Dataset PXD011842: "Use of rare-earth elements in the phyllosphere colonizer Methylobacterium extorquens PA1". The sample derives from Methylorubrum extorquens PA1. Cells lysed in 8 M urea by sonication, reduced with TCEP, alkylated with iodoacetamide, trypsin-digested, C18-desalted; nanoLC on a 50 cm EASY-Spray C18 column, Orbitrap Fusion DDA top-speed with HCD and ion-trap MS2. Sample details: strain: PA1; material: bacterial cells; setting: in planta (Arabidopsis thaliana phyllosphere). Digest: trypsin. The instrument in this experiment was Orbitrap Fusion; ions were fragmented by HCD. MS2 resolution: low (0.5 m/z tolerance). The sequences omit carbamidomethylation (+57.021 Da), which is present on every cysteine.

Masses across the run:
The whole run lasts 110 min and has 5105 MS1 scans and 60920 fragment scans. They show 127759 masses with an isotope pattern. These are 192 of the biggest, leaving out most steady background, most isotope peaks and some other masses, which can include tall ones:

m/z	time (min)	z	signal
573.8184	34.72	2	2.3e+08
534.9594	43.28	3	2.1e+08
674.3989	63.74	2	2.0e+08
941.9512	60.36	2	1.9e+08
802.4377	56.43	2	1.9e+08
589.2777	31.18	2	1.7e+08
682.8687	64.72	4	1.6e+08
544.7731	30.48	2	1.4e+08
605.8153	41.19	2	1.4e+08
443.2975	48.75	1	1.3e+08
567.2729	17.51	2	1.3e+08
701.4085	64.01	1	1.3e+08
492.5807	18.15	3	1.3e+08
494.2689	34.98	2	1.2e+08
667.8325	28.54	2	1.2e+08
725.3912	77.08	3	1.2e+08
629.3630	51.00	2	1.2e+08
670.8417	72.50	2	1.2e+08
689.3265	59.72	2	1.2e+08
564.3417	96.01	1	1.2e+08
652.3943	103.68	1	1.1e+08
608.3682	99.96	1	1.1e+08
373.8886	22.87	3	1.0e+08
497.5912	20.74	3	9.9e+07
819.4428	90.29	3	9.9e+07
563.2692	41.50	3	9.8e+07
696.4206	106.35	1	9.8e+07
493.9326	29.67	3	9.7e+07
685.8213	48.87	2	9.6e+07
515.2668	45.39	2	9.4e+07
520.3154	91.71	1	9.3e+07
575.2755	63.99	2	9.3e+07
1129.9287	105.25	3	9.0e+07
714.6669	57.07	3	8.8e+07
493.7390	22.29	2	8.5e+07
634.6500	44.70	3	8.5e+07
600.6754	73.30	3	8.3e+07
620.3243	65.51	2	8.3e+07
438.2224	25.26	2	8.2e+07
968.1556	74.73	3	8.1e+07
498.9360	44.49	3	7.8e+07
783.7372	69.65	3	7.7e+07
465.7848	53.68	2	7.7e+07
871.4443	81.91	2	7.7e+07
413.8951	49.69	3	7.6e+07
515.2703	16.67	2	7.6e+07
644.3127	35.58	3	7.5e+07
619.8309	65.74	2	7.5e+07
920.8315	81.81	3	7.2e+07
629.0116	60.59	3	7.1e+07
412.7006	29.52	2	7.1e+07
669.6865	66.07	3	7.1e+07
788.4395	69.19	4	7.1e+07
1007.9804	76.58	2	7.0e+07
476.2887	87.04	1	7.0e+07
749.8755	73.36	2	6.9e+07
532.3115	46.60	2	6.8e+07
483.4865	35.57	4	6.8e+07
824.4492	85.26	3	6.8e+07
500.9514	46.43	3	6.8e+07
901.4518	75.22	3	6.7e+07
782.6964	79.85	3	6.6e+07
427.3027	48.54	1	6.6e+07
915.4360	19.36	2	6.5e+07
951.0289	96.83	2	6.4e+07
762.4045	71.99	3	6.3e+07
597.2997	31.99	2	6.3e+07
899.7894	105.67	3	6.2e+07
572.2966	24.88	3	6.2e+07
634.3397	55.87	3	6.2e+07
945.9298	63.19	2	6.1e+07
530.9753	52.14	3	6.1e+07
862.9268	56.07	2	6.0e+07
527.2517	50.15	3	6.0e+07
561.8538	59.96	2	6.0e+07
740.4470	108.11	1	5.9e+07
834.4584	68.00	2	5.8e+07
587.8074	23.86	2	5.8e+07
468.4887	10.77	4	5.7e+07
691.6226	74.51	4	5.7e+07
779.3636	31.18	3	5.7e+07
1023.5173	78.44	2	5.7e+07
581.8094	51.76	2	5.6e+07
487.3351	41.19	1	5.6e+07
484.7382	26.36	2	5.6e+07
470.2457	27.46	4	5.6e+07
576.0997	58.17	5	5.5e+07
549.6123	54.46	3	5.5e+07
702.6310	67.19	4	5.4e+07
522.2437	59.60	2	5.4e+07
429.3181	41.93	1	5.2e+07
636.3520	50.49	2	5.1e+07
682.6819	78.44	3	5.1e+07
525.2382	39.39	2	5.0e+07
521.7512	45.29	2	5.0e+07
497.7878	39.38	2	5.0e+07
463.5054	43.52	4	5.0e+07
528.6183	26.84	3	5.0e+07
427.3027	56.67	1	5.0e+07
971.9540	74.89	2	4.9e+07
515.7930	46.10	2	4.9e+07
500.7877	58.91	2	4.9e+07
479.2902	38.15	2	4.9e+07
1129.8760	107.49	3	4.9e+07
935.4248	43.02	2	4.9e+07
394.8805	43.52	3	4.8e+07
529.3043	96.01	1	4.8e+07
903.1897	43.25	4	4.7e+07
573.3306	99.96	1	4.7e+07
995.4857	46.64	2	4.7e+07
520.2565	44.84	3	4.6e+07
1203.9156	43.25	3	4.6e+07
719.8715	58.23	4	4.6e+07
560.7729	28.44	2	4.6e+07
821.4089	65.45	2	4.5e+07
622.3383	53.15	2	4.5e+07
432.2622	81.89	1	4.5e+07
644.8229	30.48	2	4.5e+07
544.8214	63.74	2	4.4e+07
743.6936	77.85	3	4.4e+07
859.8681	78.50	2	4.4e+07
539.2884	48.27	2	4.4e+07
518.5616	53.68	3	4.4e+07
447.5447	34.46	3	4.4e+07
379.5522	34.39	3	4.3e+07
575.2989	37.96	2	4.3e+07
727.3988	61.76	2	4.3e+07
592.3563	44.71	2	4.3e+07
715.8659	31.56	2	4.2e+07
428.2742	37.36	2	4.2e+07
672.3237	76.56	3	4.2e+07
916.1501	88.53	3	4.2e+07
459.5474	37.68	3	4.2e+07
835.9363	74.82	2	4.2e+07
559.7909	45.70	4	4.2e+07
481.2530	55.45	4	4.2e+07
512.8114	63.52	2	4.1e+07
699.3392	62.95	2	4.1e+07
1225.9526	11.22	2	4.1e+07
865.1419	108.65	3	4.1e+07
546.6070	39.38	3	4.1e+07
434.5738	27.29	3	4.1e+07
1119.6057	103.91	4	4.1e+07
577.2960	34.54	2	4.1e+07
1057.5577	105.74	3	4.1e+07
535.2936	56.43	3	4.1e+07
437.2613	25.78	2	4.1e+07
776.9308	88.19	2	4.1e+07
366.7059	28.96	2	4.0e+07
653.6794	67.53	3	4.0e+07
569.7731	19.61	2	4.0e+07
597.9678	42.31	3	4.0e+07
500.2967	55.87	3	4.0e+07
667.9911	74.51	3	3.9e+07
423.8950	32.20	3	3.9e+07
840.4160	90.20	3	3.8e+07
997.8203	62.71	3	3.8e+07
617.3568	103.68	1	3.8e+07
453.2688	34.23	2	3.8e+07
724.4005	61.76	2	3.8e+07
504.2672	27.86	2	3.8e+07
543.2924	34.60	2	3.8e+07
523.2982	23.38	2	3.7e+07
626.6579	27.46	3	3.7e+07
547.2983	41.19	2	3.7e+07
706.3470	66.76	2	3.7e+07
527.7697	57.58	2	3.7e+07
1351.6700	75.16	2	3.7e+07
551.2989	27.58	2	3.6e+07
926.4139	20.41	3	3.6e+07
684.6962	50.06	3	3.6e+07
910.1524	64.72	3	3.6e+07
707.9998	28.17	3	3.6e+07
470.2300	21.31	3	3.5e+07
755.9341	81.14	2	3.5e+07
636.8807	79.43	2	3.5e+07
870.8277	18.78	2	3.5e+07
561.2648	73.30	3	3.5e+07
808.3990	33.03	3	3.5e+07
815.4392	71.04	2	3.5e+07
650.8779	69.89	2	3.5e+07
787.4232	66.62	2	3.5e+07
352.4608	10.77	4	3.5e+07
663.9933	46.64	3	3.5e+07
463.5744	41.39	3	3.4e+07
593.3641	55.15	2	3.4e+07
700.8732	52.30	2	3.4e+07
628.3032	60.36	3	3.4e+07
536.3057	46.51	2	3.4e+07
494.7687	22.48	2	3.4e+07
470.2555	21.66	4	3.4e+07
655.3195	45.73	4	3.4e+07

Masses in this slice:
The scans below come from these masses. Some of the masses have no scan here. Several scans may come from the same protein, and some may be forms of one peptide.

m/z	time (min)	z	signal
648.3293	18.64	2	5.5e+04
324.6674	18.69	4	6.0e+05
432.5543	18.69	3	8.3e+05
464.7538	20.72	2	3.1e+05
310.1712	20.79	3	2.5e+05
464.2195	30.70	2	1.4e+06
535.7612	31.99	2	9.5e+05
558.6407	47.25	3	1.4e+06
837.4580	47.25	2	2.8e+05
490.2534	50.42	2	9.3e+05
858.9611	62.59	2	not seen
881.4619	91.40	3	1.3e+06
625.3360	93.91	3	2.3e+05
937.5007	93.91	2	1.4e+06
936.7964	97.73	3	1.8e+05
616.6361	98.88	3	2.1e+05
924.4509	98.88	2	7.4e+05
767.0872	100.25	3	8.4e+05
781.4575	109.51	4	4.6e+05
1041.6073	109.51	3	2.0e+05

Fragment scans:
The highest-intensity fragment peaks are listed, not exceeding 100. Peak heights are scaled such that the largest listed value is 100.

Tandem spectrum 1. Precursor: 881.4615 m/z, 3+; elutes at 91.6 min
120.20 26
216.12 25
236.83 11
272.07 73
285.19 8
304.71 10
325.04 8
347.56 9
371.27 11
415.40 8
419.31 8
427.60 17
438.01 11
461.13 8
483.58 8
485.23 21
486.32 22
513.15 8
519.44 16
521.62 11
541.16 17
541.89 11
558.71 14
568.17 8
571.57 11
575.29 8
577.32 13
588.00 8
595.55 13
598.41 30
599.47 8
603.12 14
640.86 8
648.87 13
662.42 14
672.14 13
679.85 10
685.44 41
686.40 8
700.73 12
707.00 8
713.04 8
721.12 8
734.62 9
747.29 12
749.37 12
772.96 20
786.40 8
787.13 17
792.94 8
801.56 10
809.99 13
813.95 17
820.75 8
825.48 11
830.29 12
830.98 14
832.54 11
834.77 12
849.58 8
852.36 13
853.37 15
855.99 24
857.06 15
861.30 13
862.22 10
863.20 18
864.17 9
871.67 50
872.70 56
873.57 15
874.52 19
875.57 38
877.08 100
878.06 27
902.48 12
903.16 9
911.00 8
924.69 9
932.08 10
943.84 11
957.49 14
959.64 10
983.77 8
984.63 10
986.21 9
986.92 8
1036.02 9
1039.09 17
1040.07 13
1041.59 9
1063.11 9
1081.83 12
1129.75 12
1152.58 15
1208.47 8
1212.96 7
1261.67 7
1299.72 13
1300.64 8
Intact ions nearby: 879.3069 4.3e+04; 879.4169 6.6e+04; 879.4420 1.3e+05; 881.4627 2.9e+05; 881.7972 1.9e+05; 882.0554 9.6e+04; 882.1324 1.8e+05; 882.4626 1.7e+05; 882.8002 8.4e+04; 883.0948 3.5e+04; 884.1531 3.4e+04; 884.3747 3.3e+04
Proposed peptide: TNARPLAELDAFSQSGLWSINVPR
Conf.: 0.99
Source protein: Acyl-CoA dehydrogenase (TK0001_1882, A0A2N9AM92, Methylorubrum extorquens)
Labelled peaks:
* 120.20 = imm. F
* 216.12 = b2
* 272.07 = y2
* 371.27 = y3
* 485.23 = y4
* 598.41 = y5
* 599.47 = y5+i
* 685.44 = y6
* 686.40 = y6+i
* 801.56 = b15(2+)
* 825.48 = a8
* 871.67 = y7
* 875.57 = precursor-18(3+)
* 984.63 = y8
* 1041.59 = y9
* 1152.58 = b11
* 1299.72 = b12
* 1300.64 = b12+i

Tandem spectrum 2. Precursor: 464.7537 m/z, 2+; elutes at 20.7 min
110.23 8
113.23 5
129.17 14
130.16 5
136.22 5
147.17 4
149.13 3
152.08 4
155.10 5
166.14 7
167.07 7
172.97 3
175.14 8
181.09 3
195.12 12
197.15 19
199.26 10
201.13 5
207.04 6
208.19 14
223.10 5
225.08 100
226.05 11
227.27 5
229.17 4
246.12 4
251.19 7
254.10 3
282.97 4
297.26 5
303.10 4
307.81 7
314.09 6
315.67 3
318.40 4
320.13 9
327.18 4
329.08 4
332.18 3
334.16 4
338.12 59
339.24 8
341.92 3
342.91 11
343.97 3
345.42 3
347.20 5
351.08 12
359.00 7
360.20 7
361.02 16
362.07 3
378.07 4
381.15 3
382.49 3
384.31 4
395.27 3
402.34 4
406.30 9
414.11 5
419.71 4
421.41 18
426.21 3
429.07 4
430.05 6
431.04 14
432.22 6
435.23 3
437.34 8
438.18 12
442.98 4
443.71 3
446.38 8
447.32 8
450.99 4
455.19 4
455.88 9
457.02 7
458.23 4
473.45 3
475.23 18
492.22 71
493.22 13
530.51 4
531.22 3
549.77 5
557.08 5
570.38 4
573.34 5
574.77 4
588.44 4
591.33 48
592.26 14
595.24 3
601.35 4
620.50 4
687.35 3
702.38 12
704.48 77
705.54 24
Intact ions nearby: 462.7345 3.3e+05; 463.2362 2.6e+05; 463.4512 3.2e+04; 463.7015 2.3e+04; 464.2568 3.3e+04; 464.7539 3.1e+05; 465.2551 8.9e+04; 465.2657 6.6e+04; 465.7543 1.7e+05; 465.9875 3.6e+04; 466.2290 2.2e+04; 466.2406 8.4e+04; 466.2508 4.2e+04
Proposed peptide: SHLVPGYR
Conf.: 0.99
Source protein: Acyl-CoA dehydrogenase (TK0001_1882, A0A2N9AM92, Methylorubrum extorquens)
Labelled peaks:
* 175.14 = y1
* 197.15 = a2
* 207.04 = b2-18
* 225.08 = b2
* 320.13 = b3-18 or y2-18
* 338.12 = y2 or b3
* 395.27 = y3
* 421.41 = y7(2+)
* 455.88 = precursor-18(2+)
* 475.23 = y4-17
* 492.22 = y4
* 493.22 = y4+i
* 591.33 = y5
* 592.26 = y5+i
* 687.35 = y6-17
* 704.48 = y6
* 705.54 = y6+i

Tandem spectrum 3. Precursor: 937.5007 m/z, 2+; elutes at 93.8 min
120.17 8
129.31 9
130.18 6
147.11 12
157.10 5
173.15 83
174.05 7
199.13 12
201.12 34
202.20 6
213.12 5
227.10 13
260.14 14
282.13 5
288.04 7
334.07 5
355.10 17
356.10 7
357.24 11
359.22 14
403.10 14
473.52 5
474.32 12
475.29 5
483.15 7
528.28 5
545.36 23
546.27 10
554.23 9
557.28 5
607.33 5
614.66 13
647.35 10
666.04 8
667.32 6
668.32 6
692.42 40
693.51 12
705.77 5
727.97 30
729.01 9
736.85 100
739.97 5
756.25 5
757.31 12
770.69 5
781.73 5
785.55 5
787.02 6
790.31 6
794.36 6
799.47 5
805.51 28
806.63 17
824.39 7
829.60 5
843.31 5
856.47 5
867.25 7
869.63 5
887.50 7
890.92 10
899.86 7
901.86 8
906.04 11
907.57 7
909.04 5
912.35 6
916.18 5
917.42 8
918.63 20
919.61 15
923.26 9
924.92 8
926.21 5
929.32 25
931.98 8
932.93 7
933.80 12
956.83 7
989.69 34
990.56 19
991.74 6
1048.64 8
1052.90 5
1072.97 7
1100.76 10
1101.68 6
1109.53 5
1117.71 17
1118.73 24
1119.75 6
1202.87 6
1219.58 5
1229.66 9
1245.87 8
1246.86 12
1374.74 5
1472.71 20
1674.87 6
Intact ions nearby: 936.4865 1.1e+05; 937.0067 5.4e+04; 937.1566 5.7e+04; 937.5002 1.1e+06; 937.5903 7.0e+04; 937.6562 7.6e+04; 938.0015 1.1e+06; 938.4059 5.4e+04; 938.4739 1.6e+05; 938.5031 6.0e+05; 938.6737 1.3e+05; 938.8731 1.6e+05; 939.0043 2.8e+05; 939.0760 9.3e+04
Proposed peptide: TVSDPEQQALLFGQ[Deamidated]VLK
Conf.: 0.95
Source protein: Acyl-CoA dehydrogenase (TK0001_1882, A0A2N9AM92, Methylorubrum extorquens)
Labelled peaks:
* 120.17 = imm. F
* 147.11 = y1
* 173.15 = a2
* 201.12 = b2
* 260.14 = a3 or y2
* 288.04 = b3
* 359.22 = y3
* 403.10 = b4
* 528.28 = y5-17
* 545.36 = y5
* 546.27 = y5+i
* 692.42 = y6
* 693.51 = y6+i
* 736.85 = y13(2+)
* 757.31 = b7
* 805.51 = y7
* 806.63 = y7+i
* 918.63 = y8
* 929.32 = precursor-17(2+)
* 989.69 = y9
* 990.56 = y9+i
* 1100.76 = y10-17
* 1101.68 = y10-17+i
* 1117.71 = y10
* 1245.87 = y11
* 1374.74 = y12

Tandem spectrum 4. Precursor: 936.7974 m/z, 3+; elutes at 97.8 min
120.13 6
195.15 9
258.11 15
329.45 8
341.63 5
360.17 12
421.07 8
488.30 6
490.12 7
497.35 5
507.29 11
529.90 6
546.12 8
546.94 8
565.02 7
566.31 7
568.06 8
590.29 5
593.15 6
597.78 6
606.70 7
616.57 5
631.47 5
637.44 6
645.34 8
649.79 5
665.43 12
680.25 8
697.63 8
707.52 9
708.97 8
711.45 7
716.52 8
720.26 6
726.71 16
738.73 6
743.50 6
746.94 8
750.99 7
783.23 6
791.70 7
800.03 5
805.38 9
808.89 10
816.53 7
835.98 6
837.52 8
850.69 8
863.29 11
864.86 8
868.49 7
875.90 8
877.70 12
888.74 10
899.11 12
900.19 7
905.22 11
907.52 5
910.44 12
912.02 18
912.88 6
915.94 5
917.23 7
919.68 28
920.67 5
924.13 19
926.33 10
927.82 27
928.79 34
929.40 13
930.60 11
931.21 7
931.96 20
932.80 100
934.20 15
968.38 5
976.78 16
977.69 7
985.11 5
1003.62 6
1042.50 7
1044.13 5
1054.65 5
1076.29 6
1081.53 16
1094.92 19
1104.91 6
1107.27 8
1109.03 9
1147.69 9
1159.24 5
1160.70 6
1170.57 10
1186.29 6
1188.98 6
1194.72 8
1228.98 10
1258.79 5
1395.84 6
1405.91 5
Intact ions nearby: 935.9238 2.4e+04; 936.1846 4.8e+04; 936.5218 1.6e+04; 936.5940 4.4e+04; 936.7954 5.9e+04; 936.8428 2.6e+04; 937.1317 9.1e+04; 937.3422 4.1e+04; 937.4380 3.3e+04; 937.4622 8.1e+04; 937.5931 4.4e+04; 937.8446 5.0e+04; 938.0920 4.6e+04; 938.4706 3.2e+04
Proposed peptide: AWYAIAERDAPGLTVIDDWSAFGQR
Conf.: 0.99
Source protein: Acyl-CoA dehydrogenase (TK0001_1882, A0A2N9AM92, Methylorubrum extorquens)
Labelled peaks:
* 120.13 = imm. F
* 258.11 = b2
* 360.17 = y3
* 507.29 = y4
* 597.78 = y10(2+)
* 665.43 = y6
* 805.38 = b7
* 864.86 = b16(2+)
* 1081.53 = y9
* 1147.69 = b10
* 1159.24 = y21(2+)

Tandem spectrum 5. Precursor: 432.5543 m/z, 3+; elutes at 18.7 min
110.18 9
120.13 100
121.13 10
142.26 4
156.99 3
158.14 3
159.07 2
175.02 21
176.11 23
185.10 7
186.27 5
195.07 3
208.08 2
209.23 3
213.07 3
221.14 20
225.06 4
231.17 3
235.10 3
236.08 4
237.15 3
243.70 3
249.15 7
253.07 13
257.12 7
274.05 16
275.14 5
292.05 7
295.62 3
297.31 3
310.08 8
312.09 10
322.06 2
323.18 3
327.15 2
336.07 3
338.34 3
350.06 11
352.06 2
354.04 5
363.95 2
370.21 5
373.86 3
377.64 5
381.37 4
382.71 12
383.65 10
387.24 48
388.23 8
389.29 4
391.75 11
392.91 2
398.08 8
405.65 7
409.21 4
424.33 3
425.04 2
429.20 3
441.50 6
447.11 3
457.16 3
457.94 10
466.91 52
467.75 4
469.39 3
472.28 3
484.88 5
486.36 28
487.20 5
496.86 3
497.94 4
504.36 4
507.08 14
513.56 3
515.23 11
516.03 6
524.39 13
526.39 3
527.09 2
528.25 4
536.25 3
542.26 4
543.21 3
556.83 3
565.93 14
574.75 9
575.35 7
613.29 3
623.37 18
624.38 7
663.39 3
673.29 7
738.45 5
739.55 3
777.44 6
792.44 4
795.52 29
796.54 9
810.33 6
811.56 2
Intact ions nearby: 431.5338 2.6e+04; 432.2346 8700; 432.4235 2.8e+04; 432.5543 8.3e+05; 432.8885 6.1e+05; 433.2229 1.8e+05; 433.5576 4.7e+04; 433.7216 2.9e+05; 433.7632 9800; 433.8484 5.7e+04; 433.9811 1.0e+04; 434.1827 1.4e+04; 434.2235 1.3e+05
Proposed peptide: FTDHGDHVIVR
Conf.: 0.99
Source protein: Acyl-CoA dehydrogenase (TK0001_1882, A0A2N9AM92, Methylorubrum extorquens)
Labelled peaks:
* 110.18 = imm. H
* 120.13 = imm. F
* 175.02 = y1
* 221.14 = a2
* 249.15 = b2
* 274.05 = y2
* 312.09 = y5(2+)
* 350.06 = y9(3+)
* 387.24 = y3
* 388.23 = y3+i
* 457.94 = y8-18(2+)
* 466.91 = y8(2+)
* 486.36 = y4
* 487.20 = y4+i
* 515.23 = y9-18(2+)
* 524.39 = y9(2+)
* 565.93 = y10-18(2+)
* 574.75 = y10(2+)
* 623.37 = y5
* 624.38 = y5+i
* 673.29 = b6
* 738.45 = y6
* 739.55 = y6+i
* 795.52 = y7
* 796.54 = y7+i
* 810.33 = b7

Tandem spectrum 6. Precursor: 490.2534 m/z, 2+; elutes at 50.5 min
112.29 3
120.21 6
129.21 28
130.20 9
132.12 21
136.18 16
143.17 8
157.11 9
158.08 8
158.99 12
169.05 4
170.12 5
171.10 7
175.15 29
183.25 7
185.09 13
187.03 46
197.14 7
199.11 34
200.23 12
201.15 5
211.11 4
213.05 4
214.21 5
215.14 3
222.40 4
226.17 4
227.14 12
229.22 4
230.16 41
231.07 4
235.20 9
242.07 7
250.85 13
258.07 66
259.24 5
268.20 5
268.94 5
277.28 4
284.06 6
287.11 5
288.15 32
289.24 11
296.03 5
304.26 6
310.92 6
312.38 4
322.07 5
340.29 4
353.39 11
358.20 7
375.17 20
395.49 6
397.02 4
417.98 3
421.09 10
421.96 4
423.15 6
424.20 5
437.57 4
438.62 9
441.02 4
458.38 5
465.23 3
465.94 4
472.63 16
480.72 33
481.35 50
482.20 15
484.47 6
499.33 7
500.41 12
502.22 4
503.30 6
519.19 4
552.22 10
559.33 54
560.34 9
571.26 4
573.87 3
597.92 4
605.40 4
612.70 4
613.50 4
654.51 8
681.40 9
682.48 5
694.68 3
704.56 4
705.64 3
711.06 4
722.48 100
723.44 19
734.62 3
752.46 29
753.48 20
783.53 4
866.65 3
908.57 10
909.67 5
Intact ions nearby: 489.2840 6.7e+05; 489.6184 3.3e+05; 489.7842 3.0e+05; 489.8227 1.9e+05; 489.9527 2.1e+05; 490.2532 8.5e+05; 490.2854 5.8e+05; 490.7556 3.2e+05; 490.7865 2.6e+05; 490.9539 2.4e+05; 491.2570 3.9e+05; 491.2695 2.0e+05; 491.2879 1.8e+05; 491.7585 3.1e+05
Proposed peptide: AWYAIAER
Conf.: 0.99
Source protein: Acyl-CoA dehydrogenase (TK0001_1882, A0A2N9AM92, Methylorubrum extorquens)
Labelled peaks:
* 136.18 = imm. Y
* 157.11 = y1-18
* 158.99 = imm. W
* 175.15 = y1
* 230.16 = a2
* 258.07 = b2
* 287.11 = y2-17
* 304.26 = y2
* 358.20 = y3-17
* 375.17 = y3
* 421.09 = b3
* 481.35 = precursor-18(2+)
* 559.33 = y5
* 560.34 = y5+i
* 605.40 = b5
* 722.48 = y6
* 723.44 = y6+i
* 908.57 = y7
* 909.67 = y7+i

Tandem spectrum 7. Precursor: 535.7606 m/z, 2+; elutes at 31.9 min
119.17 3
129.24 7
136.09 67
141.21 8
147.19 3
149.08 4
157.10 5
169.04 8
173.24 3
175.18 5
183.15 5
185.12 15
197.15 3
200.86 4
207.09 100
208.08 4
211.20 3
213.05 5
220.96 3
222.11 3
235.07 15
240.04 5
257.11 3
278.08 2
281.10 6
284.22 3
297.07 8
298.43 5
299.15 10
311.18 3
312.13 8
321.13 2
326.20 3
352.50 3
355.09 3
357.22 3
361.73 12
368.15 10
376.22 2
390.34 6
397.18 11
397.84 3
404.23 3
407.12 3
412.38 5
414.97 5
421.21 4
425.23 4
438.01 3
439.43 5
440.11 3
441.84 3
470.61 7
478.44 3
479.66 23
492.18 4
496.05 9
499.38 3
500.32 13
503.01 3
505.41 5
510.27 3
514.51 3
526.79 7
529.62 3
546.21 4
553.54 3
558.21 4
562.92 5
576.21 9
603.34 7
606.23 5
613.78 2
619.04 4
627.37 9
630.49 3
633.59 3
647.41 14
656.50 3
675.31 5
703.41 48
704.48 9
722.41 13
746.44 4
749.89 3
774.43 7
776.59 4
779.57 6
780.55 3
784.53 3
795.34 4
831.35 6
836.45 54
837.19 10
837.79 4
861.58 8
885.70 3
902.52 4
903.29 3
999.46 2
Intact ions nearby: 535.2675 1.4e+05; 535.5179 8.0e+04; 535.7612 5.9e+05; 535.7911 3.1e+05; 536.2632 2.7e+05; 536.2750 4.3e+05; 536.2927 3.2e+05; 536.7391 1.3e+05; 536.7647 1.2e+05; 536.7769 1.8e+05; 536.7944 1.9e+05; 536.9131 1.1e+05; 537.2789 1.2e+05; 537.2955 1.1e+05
Proposed peptide: AYGGPEVSYK
Conf.: 0.98
Source protein: Acyl-CoA dehydrogenase (TK0001_1882, A0A2N9AM92, Methylorubrum extorquens)
Labelled peaks:
* 136.09 = imm. Y
* 147.19 = y1
* 207.09 = a2
* 235.07 = b2
* 321.13 = a4
* 361.73 = y6(2+)
* 397.18 = y3
* 496.05 = y4
* 500.32 = y9(2+)
* 722.41 = y6
* 836.45 = y8
* 999.46 = y9

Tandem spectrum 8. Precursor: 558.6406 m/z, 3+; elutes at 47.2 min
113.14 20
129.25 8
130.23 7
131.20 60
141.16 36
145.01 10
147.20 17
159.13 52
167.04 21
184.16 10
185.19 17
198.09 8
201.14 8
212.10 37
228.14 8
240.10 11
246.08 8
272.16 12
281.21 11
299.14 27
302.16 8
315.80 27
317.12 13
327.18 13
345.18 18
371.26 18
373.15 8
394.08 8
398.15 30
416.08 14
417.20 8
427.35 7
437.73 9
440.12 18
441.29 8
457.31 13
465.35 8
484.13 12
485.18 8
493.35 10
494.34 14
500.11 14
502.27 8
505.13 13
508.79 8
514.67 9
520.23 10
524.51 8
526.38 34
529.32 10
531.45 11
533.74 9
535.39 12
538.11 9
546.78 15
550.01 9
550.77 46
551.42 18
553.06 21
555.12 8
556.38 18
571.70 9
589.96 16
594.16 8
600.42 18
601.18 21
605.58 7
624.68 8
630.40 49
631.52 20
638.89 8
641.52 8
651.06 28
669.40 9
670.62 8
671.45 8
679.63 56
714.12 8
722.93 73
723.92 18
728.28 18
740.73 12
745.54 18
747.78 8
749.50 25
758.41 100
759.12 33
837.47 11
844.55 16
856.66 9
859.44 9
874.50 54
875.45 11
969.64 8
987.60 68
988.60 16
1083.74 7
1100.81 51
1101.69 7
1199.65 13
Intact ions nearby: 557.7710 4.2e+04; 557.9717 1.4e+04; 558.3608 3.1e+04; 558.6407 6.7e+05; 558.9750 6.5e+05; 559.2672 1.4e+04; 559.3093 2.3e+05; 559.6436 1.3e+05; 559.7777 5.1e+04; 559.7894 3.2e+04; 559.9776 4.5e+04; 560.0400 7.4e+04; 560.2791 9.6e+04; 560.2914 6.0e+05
Proposed peptide: GTASGTVIIEDVRVEK
Conf.: 0.50
Runners-up: GTASGTVLIEDVRVEK (confidence 0.50)
Source protein: Acyl-CoA dehydrogenase (TK0001_1882, A0A2N9AM92, Methylorubrum extorquens)
Labelled peaks, taking the likeliest candidate:
* 129.25 = y1-18
* 131.20 = a2
* 141.16 = b2-18
* 147.20 = y1
* 159.13 = b2
* 212.10 = b3-18
* 299.14 = b4-18
* 315.80 = y5(2+)
* 317.12 = b4
* 373.15 = y6(2+)
* 437.73 = y7(2+)
* 465.35 = b10(2+)
* 494.34 = y8(2+)
* 531.45 = y4
* 550.77 = y9(2+)
* 600.42 = y10(2+)
* 630.40 = y5
* 631.52 = y5+i
* 641.52 = b13-18(2+)
* 651.06 = y11(2+)
* 669.40 = b8-18
* 679.63 = y12(2+)
* 722.93 = y13(2+)
* 745.54 = y6
* 758.41 = y14(2+)
* 874.50 = y7
* 875.45 = y7+i
* 969.64 = y8-18
* 987.60 = y8
* 988.60 = y8+i
* 1083.74 = y9-17
* 1100.81 = y9
* 1101.69 = y9+i
* 1199.65 = y10

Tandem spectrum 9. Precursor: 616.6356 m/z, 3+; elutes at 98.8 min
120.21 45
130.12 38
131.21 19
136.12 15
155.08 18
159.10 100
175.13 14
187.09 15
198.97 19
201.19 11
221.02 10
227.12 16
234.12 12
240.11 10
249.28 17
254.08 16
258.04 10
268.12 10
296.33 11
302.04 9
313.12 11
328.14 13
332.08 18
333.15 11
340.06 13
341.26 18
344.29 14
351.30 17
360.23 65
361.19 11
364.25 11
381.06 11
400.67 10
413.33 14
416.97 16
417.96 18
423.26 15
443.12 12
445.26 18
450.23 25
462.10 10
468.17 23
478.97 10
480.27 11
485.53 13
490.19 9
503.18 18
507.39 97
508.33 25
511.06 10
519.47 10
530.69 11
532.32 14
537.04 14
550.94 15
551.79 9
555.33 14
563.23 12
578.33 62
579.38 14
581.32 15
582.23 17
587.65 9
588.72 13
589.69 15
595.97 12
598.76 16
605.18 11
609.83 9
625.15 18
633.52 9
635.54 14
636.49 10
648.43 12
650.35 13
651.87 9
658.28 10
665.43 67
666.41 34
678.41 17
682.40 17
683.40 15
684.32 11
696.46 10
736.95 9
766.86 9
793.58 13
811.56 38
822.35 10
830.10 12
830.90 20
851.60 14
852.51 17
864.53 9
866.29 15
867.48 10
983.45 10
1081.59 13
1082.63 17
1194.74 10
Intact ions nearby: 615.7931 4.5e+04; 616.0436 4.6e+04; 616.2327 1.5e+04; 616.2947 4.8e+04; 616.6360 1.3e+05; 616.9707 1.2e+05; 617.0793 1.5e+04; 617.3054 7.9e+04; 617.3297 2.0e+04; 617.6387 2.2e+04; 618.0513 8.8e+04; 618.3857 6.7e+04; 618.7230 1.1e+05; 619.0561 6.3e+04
Against scan 4, this peptide measures about 960.49 Da lighter. Recurring here: that scan's y3, y4, y6 and y9. Shifted by that mass: that scan's b10 to 187.09 (b2 here).
Proposed peptide: DAPGLTVIDDWSAFGQR
Conf.: 0.99
Source protein: Acyl-CoA dehydrogenase (TK0001_1882, A0A2N9AM92, Methylorubrum extorquens)
Labelled peaks:
* 120.21 = imm. F
* 159.10 = imm. W
* 175.13 = y1
* 187.09 = b2
* 341.26 = b4
* 360.23 = y3
* 361.19 = y3+i
* 507.39 = y4
* 508.33 = y4+i
* 555.33 = b6
* 578.33 = y5
* 579.38 = y5+i
* 648.43 = y6-17
* 665.43 = y6
* 666.41 = y6+i
* 851.60 = y7
* 864.53 = b9-18
* 1081.59 = y9

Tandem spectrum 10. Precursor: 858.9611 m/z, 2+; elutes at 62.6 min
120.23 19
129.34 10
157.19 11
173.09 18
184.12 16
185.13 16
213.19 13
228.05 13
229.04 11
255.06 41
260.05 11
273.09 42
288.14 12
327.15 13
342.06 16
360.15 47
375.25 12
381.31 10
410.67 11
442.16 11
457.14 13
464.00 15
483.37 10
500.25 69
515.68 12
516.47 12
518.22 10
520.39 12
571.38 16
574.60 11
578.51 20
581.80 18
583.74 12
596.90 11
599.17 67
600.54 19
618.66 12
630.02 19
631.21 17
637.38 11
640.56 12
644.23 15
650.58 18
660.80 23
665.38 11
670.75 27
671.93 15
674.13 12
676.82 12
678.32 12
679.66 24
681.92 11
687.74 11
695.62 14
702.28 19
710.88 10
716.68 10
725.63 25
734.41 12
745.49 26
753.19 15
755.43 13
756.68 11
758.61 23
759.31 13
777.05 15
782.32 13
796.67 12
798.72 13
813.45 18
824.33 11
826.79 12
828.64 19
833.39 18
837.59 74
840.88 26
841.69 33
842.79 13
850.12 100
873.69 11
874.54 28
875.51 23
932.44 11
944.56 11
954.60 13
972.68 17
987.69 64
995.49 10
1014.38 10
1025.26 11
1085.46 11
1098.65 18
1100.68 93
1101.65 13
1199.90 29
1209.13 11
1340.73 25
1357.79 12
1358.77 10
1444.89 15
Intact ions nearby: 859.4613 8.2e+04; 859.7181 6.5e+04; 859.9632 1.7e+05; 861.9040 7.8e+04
Proposed peptide: [Carbamyl]-GTASGTVIIEDVRVEK
Conf.: 0.45
Runners-up: [Carbamyl]-GTASGTVLIEDVRVEK (confidence 0.45)
Source protein: Acyl-CoA dehydrogenase (TK0001_1882, A0A2N9AM92, Methylorubrum extorquens)
Labelled peaks, taking the likeliest candidate:
* 184.12 = b2-18
* 255.06 = b3-18
* 273.09 = b3
* 342.06 = b4-18
* 360.15 = b4
* 375.25 = y3
* 500.25 = b6-18
* 518.22 = b6
* 599.17 = b7-18
* 600.54 = y10(2+)
* 679.66 = y12(2+)
* 745.49 = y6
* 758.61 = y14(2+)
* 850.12 = precursor-18(2+)
* 874.54 = y7
* 954.60 = b10-18
* 972.68 = b10
* 987.69 = y8
* 1100.68 = y9
* 1101.65 = y9+i
* 1199.90 = y10
* 1357.79 = y12
* 1358.77 = y12+i
* 1444.89 = y13

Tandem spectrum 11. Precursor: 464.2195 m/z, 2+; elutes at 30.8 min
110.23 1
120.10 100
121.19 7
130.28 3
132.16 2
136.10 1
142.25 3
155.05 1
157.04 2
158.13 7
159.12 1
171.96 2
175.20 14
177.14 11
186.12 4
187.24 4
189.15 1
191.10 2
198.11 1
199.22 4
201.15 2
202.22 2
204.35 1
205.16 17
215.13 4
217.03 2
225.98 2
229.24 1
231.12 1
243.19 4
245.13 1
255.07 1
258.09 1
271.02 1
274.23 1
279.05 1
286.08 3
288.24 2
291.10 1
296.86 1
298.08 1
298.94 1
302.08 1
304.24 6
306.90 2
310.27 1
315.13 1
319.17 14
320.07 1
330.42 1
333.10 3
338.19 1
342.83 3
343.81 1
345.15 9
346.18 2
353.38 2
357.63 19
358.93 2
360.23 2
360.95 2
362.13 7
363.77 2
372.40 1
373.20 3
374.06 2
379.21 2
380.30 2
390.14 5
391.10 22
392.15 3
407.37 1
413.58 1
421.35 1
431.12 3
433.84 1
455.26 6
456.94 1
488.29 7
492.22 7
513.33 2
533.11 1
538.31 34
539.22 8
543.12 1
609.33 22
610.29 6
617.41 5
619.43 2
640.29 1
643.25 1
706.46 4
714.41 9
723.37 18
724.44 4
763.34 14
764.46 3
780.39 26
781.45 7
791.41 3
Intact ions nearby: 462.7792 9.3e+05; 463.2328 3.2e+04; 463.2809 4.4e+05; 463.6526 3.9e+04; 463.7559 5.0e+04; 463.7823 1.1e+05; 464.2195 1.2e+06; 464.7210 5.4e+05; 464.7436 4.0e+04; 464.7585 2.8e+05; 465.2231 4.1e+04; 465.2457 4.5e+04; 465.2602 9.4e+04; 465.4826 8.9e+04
Proposed peptide: FGNAFSER
Conf.: 0.99
Source protein: Acyl-CoA dehydrogenase (TK0001_1882, A0A2N9AM92, Methylorubrum extorquens)
Labelled peaks:
* 158.13 = y1-17
* 175.20 = y1
* 177.14 = a2
* 205.16 = b2
* 304.24 = y2
* 319.17 = b3
* 390.14 = b4
* 391.10 = y3 or y7(2+)
* 455.26 = precursor-18(2+)
* 538.31 = y4
* 539.22 = y4+i
* 609.33 = y5
* 610.29 = y5+i
* 723.37 = y6
* 724.44 = y6+i
* 763.34 = y7-17
* 764.46 = y7-17+i
* 780.39 = y7
* 781.45 = y7+i

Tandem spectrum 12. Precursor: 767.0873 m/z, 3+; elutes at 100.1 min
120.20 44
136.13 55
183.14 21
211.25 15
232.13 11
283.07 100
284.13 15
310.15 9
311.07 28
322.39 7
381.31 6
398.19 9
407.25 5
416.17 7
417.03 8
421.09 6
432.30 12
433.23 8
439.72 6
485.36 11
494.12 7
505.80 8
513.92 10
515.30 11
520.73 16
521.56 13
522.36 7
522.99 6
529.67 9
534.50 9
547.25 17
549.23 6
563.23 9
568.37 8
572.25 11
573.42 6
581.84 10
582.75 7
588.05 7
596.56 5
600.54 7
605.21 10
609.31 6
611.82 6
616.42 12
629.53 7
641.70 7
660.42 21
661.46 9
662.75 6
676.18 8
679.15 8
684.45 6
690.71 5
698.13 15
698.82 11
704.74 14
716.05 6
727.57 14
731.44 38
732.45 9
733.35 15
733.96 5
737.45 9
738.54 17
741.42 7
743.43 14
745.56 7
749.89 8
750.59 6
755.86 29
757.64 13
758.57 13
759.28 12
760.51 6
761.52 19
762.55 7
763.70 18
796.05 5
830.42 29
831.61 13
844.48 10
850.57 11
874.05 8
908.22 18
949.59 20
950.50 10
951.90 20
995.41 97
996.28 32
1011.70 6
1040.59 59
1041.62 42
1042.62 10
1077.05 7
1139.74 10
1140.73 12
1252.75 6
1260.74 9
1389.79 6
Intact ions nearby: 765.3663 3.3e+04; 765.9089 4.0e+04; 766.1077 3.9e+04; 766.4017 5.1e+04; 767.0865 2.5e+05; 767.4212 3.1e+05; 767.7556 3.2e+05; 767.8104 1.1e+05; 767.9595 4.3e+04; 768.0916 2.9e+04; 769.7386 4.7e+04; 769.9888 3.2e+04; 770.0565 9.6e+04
Proposed peptide: FYSSGALLAHLVPIVALDAEGR
Conf.: 0.99
Source protein: Acyl-CoA dehydrogenase (TK0001_1882, A0A2N9AM92, Methylorubrum extorquens)
Labelled peaks:
* 120.20 = imm. F
* 136.13 = imm. Y
* 232.13 = y2
* 283.07 = a2
* 311.07 = b2
* 398.19 = b3
* 432.30 = y4
* 485.36 = b4
* 547.25 = y5
* 563.23 = y16(3+)
* 660.42 = y6
* 661.46 = y6+i
* 731.44 = y7
* 732.45 = y7+i
* 830.42 = y8
* 831.61 = y8+i
* 844.48 = y16(2+)
* 908.22 = y18(2+)
* 951.90 = y19(2+)
* 995.41 = y20(2+)
* 1040.59 = y10
* 1041.62 = y10+i
* 1077.05 = y21(2+)
* 1139.74 = y11
* 1252.75 = y12
* 1389.79 = y13

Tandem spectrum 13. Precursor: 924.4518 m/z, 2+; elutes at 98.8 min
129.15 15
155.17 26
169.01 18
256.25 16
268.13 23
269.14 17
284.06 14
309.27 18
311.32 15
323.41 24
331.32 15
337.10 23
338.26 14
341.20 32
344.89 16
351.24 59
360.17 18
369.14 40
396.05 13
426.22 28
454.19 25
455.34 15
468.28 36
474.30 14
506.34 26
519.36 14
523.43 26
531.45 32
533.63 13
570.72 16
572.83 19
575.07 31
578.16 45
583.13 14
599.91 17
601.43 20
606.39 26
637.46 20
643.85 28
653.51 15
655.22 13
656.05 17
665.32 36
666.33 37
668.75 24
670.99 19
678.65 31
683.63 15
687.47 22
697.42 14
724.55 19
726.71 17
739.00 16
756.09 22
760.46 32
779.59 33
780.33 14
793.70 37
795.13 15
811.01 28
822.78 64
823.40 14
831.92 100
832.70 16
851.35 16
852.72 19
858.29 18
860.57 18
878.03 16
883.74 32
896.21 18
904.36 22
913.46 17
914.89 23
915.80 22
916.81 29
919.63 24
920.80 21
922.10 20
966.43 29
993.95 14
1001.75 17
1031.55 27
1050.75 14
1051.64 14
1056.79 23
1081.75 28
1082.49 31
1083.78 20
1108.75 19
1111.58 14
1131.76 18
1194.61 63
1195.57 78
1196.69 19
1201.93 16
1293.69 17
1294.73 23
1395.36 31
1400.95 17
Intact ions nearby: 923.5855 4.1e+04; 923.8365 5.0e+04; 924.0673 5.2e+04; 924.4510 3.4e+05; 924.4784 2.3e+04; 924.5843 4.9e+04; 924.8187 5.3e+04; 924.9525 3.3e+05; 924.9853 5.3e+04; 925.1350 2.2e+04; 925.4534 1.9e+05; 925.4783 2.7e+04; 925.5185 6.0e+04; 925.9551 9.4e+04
Same neutral mass as scan 9, at another charge and at about the same time. The peaks in common include scan 9's b4, y3, y5, y6 and y7.
Proposed peptide: DAPGLTVIDDWSAFGQR
Conf.: 0.99
Source protein: Acyl-CoA dehydrogenase (TK0001_1882, A0A2N9AM92, Methylorubrum extorquens)
Labelled peaks:
* 169.01 = b2-18
* 284.06 = b3
* 341.20 = b4
* 360.17 = y3
* 426.22 = a5
* 454.19 = b5
* 578.16 = y5
* 665.32 = y6
* 851.35 = y7
* 966.43 = y8
* 1194.61 = y10
* 1293.69 = y11

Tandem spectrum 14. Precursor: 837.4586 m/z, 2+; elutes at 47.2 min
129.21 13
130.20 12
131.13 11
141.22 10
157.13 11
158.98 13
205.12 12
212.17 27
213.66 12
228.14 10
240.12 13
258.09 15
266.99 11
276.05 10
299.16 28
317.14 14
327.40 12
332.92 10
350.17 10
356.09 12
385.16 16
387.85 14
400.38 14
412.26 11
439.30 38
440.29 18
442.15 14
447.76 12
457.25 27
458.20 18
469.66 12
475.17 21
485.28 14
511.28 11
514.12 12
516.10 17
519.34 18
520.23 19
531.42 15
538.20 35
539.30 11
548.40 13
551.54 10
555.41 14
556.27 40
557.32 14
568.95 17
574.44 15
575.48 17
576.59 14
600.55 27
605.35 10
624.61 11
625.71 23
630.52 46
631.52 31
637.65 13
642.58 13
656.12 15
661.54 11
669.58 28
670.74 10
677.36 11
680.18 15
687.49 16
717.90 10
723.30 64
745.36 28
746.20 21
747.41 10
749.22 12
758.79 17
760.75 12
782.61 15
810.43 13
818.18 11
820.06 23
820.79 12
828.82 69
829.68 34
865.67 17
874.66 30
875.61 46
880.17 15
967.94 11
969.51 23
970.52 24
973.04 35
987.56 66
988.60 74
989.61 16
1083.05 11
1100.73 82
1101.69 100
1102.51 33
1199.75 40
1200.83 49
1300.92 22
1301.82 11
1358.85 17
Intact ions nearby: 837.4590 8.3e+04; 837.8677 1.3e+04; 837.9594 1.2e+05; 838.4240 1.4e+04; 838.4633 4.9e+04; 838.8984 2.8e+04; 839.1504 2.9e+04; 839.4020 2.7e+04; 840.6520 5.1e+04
Proposed peptide: GTASGTVIIEDVRVEK
Conf.: 0.50
Runners-up: GTASGTVLIEDVRVEK (confidence 0.50)
Source protein: Acyl-CoA dehydrogenase (TK0001_1882, A0A2N9AM92, Methylorubrum extorquens)
Labelled peaks, taking the likeliest candidate:
* 129.21 = y1-18
* 141.22 = b2-18
* 158.98 = b2
* 212.17 = b3-18
* 276.05 = y2
* 299.16 = b4-18
* 317.14 = b4
* 356.09 = b5-18
* 457.25 = b6-18
* 475.17 = b6
* 531.42 = y4
* 556.27 = b7-18
* 557.32 = b7-18+i
* 574.44 = b7
* 600.55 = y10(2+)
* 630.52 = y5
* 687.49 = b8
* 723.30 = y13(2+)
* 745.36 = y6
* 758.79 = y14(2+)
* 828.82 = precursor-18(2+)
* 874.66 = y7
* 987.56 = y8
* 1100.73 = y9
* 1199.75 = y10
* 1300.92 = y11
* 1301.82 = y11+i

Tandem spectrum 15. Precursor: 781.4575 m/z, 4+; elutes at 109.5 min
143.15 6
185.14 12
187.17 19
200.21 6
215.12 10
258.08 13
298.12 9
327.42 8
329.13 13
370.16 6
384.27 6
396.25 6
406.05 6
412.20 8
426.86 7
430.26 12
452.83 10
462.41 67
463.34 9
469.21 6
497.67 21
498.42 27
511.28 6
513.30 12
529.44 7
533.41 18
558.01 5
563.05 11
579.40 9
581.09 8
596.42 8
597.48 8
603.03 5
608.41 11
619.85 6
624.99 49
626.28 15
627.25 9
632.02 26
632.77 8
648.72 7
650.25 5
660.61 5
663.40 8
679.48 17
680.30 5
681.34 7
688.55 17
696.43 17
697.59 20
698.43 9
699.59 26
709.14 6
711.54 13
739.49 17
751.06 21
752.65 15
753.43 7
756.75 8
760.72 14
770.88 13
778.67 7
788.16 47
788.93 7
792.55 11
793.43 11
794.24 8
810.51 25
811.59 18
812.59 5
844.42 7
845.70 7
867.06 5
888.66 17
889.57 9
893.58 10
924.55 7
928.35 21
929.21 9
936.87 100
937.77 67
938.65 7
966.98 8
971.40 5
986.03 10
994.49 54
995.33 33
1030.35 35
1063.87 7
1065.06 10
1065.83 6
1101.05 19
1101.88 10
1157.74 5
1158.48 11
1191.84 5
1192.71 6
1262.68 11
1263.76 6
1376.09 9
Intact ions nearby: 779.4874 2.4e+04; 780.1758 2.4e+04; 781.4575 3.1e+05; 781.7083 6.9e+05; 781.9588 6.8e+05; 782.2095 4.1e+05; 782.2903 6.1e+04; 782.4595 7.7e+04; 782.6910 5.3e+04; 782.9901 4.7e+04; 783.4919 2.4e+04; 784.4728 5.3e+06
Proposed peptide: TLAQVIAIIAAADPSIAQIAQNHLGIVAAIR
Conf.: 0.99
Source protein: Acyl-CoA dehydrogenase (TK0001_1882, A0A2N9AM92, Methylorubrum extorquens)
Labelled peaks:
* 187.17 = a2
* 215.12 = b2
* 396.25 = b4-18
* 430.26 = y4
* 462.41 = b9(2+)
* 513.30 = b5
* 529.44 = y5
* 596.42 = y11(2+)
* 608.41 = b6-18
* 624.99 = y18(3+)
* 632.02 = y12(2+)
* 679.48 = b7-18
* 680.30 = b7-18+i
* 688.55 = y13(2+)
* 697.59 = b7
* 698.43 = b7+i
* 699.59 = y7
* 752.65 = y14(2+)
* 788.16 = y15(2+)
* 792.55 = b8-18
* 810.51 = b8 or b17(2+)
* 936.87 = y18(2+)
* 966.98 = b20(2+)
* 994.49 = y19(2+) or b10
* 1063.87 = y10
* 1065.06 = y21(2+)
* 1101.05 = y22(2+)
* 1191.84 = y11
* 1262.68 = y12
* 1263.76 = y12+i
* 1376.09 = y13

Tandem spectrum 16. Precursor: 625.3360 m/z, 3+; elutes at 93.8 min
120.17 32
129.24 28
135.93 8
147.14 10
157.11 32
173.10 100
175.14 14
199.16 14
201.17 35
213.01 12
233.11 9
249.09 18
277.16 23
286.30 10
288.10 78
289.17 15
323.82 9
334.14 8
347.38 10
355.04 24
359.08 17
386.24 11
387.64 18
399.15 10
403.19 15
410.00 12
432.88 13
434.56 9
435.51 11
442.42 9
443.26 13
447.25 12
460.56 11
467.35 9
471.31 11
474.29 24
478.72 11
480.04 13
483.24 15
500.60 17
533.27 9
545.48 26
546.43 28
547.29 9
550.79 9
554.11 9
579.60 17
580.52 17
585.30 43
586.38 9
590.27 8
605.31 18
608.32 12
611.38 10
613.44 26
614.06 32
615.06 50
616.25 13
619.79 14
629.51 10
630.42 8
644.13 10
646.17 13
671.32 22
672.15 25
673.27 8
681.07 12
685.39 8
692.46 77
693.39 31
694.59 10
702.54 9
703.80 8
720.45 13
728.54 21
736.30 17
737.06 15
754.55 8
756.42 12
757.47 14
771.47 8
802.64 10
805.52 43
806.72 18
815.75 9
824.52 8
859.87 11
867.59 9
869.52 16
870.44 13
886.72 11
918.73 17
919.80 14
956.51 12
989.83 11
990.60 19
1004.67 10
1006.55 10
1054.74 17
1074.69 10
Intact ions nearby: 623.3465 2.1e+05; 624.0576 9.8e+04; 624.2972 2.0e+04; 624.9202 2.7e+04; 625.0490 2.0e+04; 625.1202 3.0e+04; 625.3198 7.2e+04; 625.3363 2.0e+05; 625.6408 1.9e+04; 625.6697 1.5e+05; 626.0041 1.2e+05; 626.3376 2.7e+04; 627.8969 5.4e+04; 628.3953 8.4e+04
Same neutral mass as scan 3, in a different charge state and at about the same time. Shared peaks include that scan's b2, b3, b4, b7, y1, y5, y6 and y7.
Proposed peptide: TVSDPEQQALLFGQ[Deamidated]VLK
Conf.: 0.95
Source protein: Acyl-CoA dehydrogenase (TK0001_1882, A0A2N9AM92, Methylorubrum extorquens)
Labelled peaks:
* 120.17 = imm. F
* 147.14 = y1
* 173.10 = a2
* 201.17 = b2
* 288.10 = b3
* 403.19 = b4
* 443.26 = b8(2+)
* 471.31 = y4-17
* 478.72 = b9(2+)
* 545.48 = y5
* 692.46 = y6
* 693.39 = y6+i
* 757.47 = b7
* 805.52 = y7
* 806.72 = y7+i
* 956.51 = b9

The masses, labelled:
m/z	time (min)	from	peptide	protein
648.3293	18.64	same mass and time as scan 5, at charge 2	FTDHGDHVIVR	Acyl-CoA dehydrogenase (A0A2N9AM92)
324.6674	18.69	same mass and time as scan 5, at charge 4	FTDHGDHVIVR	Acyl-CoA dehydrogenase (A0A2N9AM92)
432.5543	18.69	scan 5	FTDHGDHVIVR	Acyl-CoA dehydrogenase (A0A2N9AM92)
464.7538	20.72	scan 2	SHLVPGYR	Acyl-CoA dehydrogenase (A0A2N9AM92)
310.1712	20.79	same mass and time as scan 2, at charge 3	SHLVPGYR	Acyl-CoA dehydrogenase (A0A2N9AM92)
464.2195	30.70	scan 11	FGNAFSER	Acyl-CoA dehydrogenase (A0A2N9AM92)
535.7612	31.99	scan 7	AYGGPEVSYK	Acyl-CoA dehydrogenase (A0A2N9AM92)
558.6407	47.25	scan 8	GTASGTVIIEDVRVEK (I or L uncertain)	Acyl-CoA dehydrogenase (A0A2N9AM92)
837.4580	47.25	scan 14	GTASGTVIIEDVRVEK (I or L uncertain)	Acyl-CoA dehydrogenase (A0A2N9AM92)
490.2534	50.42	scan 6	AWYAIAER	Acyl-CoA dehydrogenase (A0A2N9AM92)
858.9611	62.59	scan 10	[Carbamyl]-GTASGTVIIEDVRVEK (I or L uncertain)	Acyl-CoA dehydrogenase (A0A2N9AM92)
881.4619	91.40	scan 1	TNARPLAELDAFSQSGLWSINVPR	Acyl-CoA dehydrogenase (A0A2N9AM92)
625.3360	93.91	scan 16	TVSDPEQQALLFGQ[Deamidated]VLK	Acyl-CoA dehydrogenase (A0A2N9AM92)
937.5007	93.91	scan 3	TVSDPEQQALLFGQ[Deamidated]VLK	Acyl-CoA dehydrogenase (A0A2N9AM92)
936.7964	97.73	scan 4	AWYAIAERDAPGLTVIDDWSAFGQR	Acyl-CoA dehydrogenase (A0A2N9AM92)
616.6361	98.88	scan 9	DAPGLTVIDDWSAFGQR	Acyl-CoA dehydrogenase (A0A2N9AM92)
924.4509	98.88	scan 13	DAPGLTVIDDWSAFGQR	Acyl-CoA dehydrogenase (A0A2N9AM92)
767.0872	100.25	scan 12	FYSSGALLAHLVPIVALDAEGR	Acyl-CoA dehydrogenase (A0A2N9AM92)
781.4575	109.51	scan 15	TLAQVIAIIAAADPSIAQIAQNHLGIVAAIR	Acyl-CoA dehydrogenase (A0A2N9AM92)
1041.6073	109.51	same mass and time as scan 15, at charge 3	TLAQVIAIIAAADPSIAQIAQNHLGIVAAIR	Acyl-CoA dehydrogenase (A0A2N9AM92)

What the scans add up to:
- Scans 1, 2, 3, 4, 5, 6, 7, 8, 9, 10, 11, 12, 13, 14, 15 and 16: 12 peptides of Acyl-CoA dehydrogenase (TK0001_1882, A0A2N9AM92, Methylorubrum extorquens). These scans cover residues 59-140, 144-151, 163-173 and 177-247 of its 419 residues.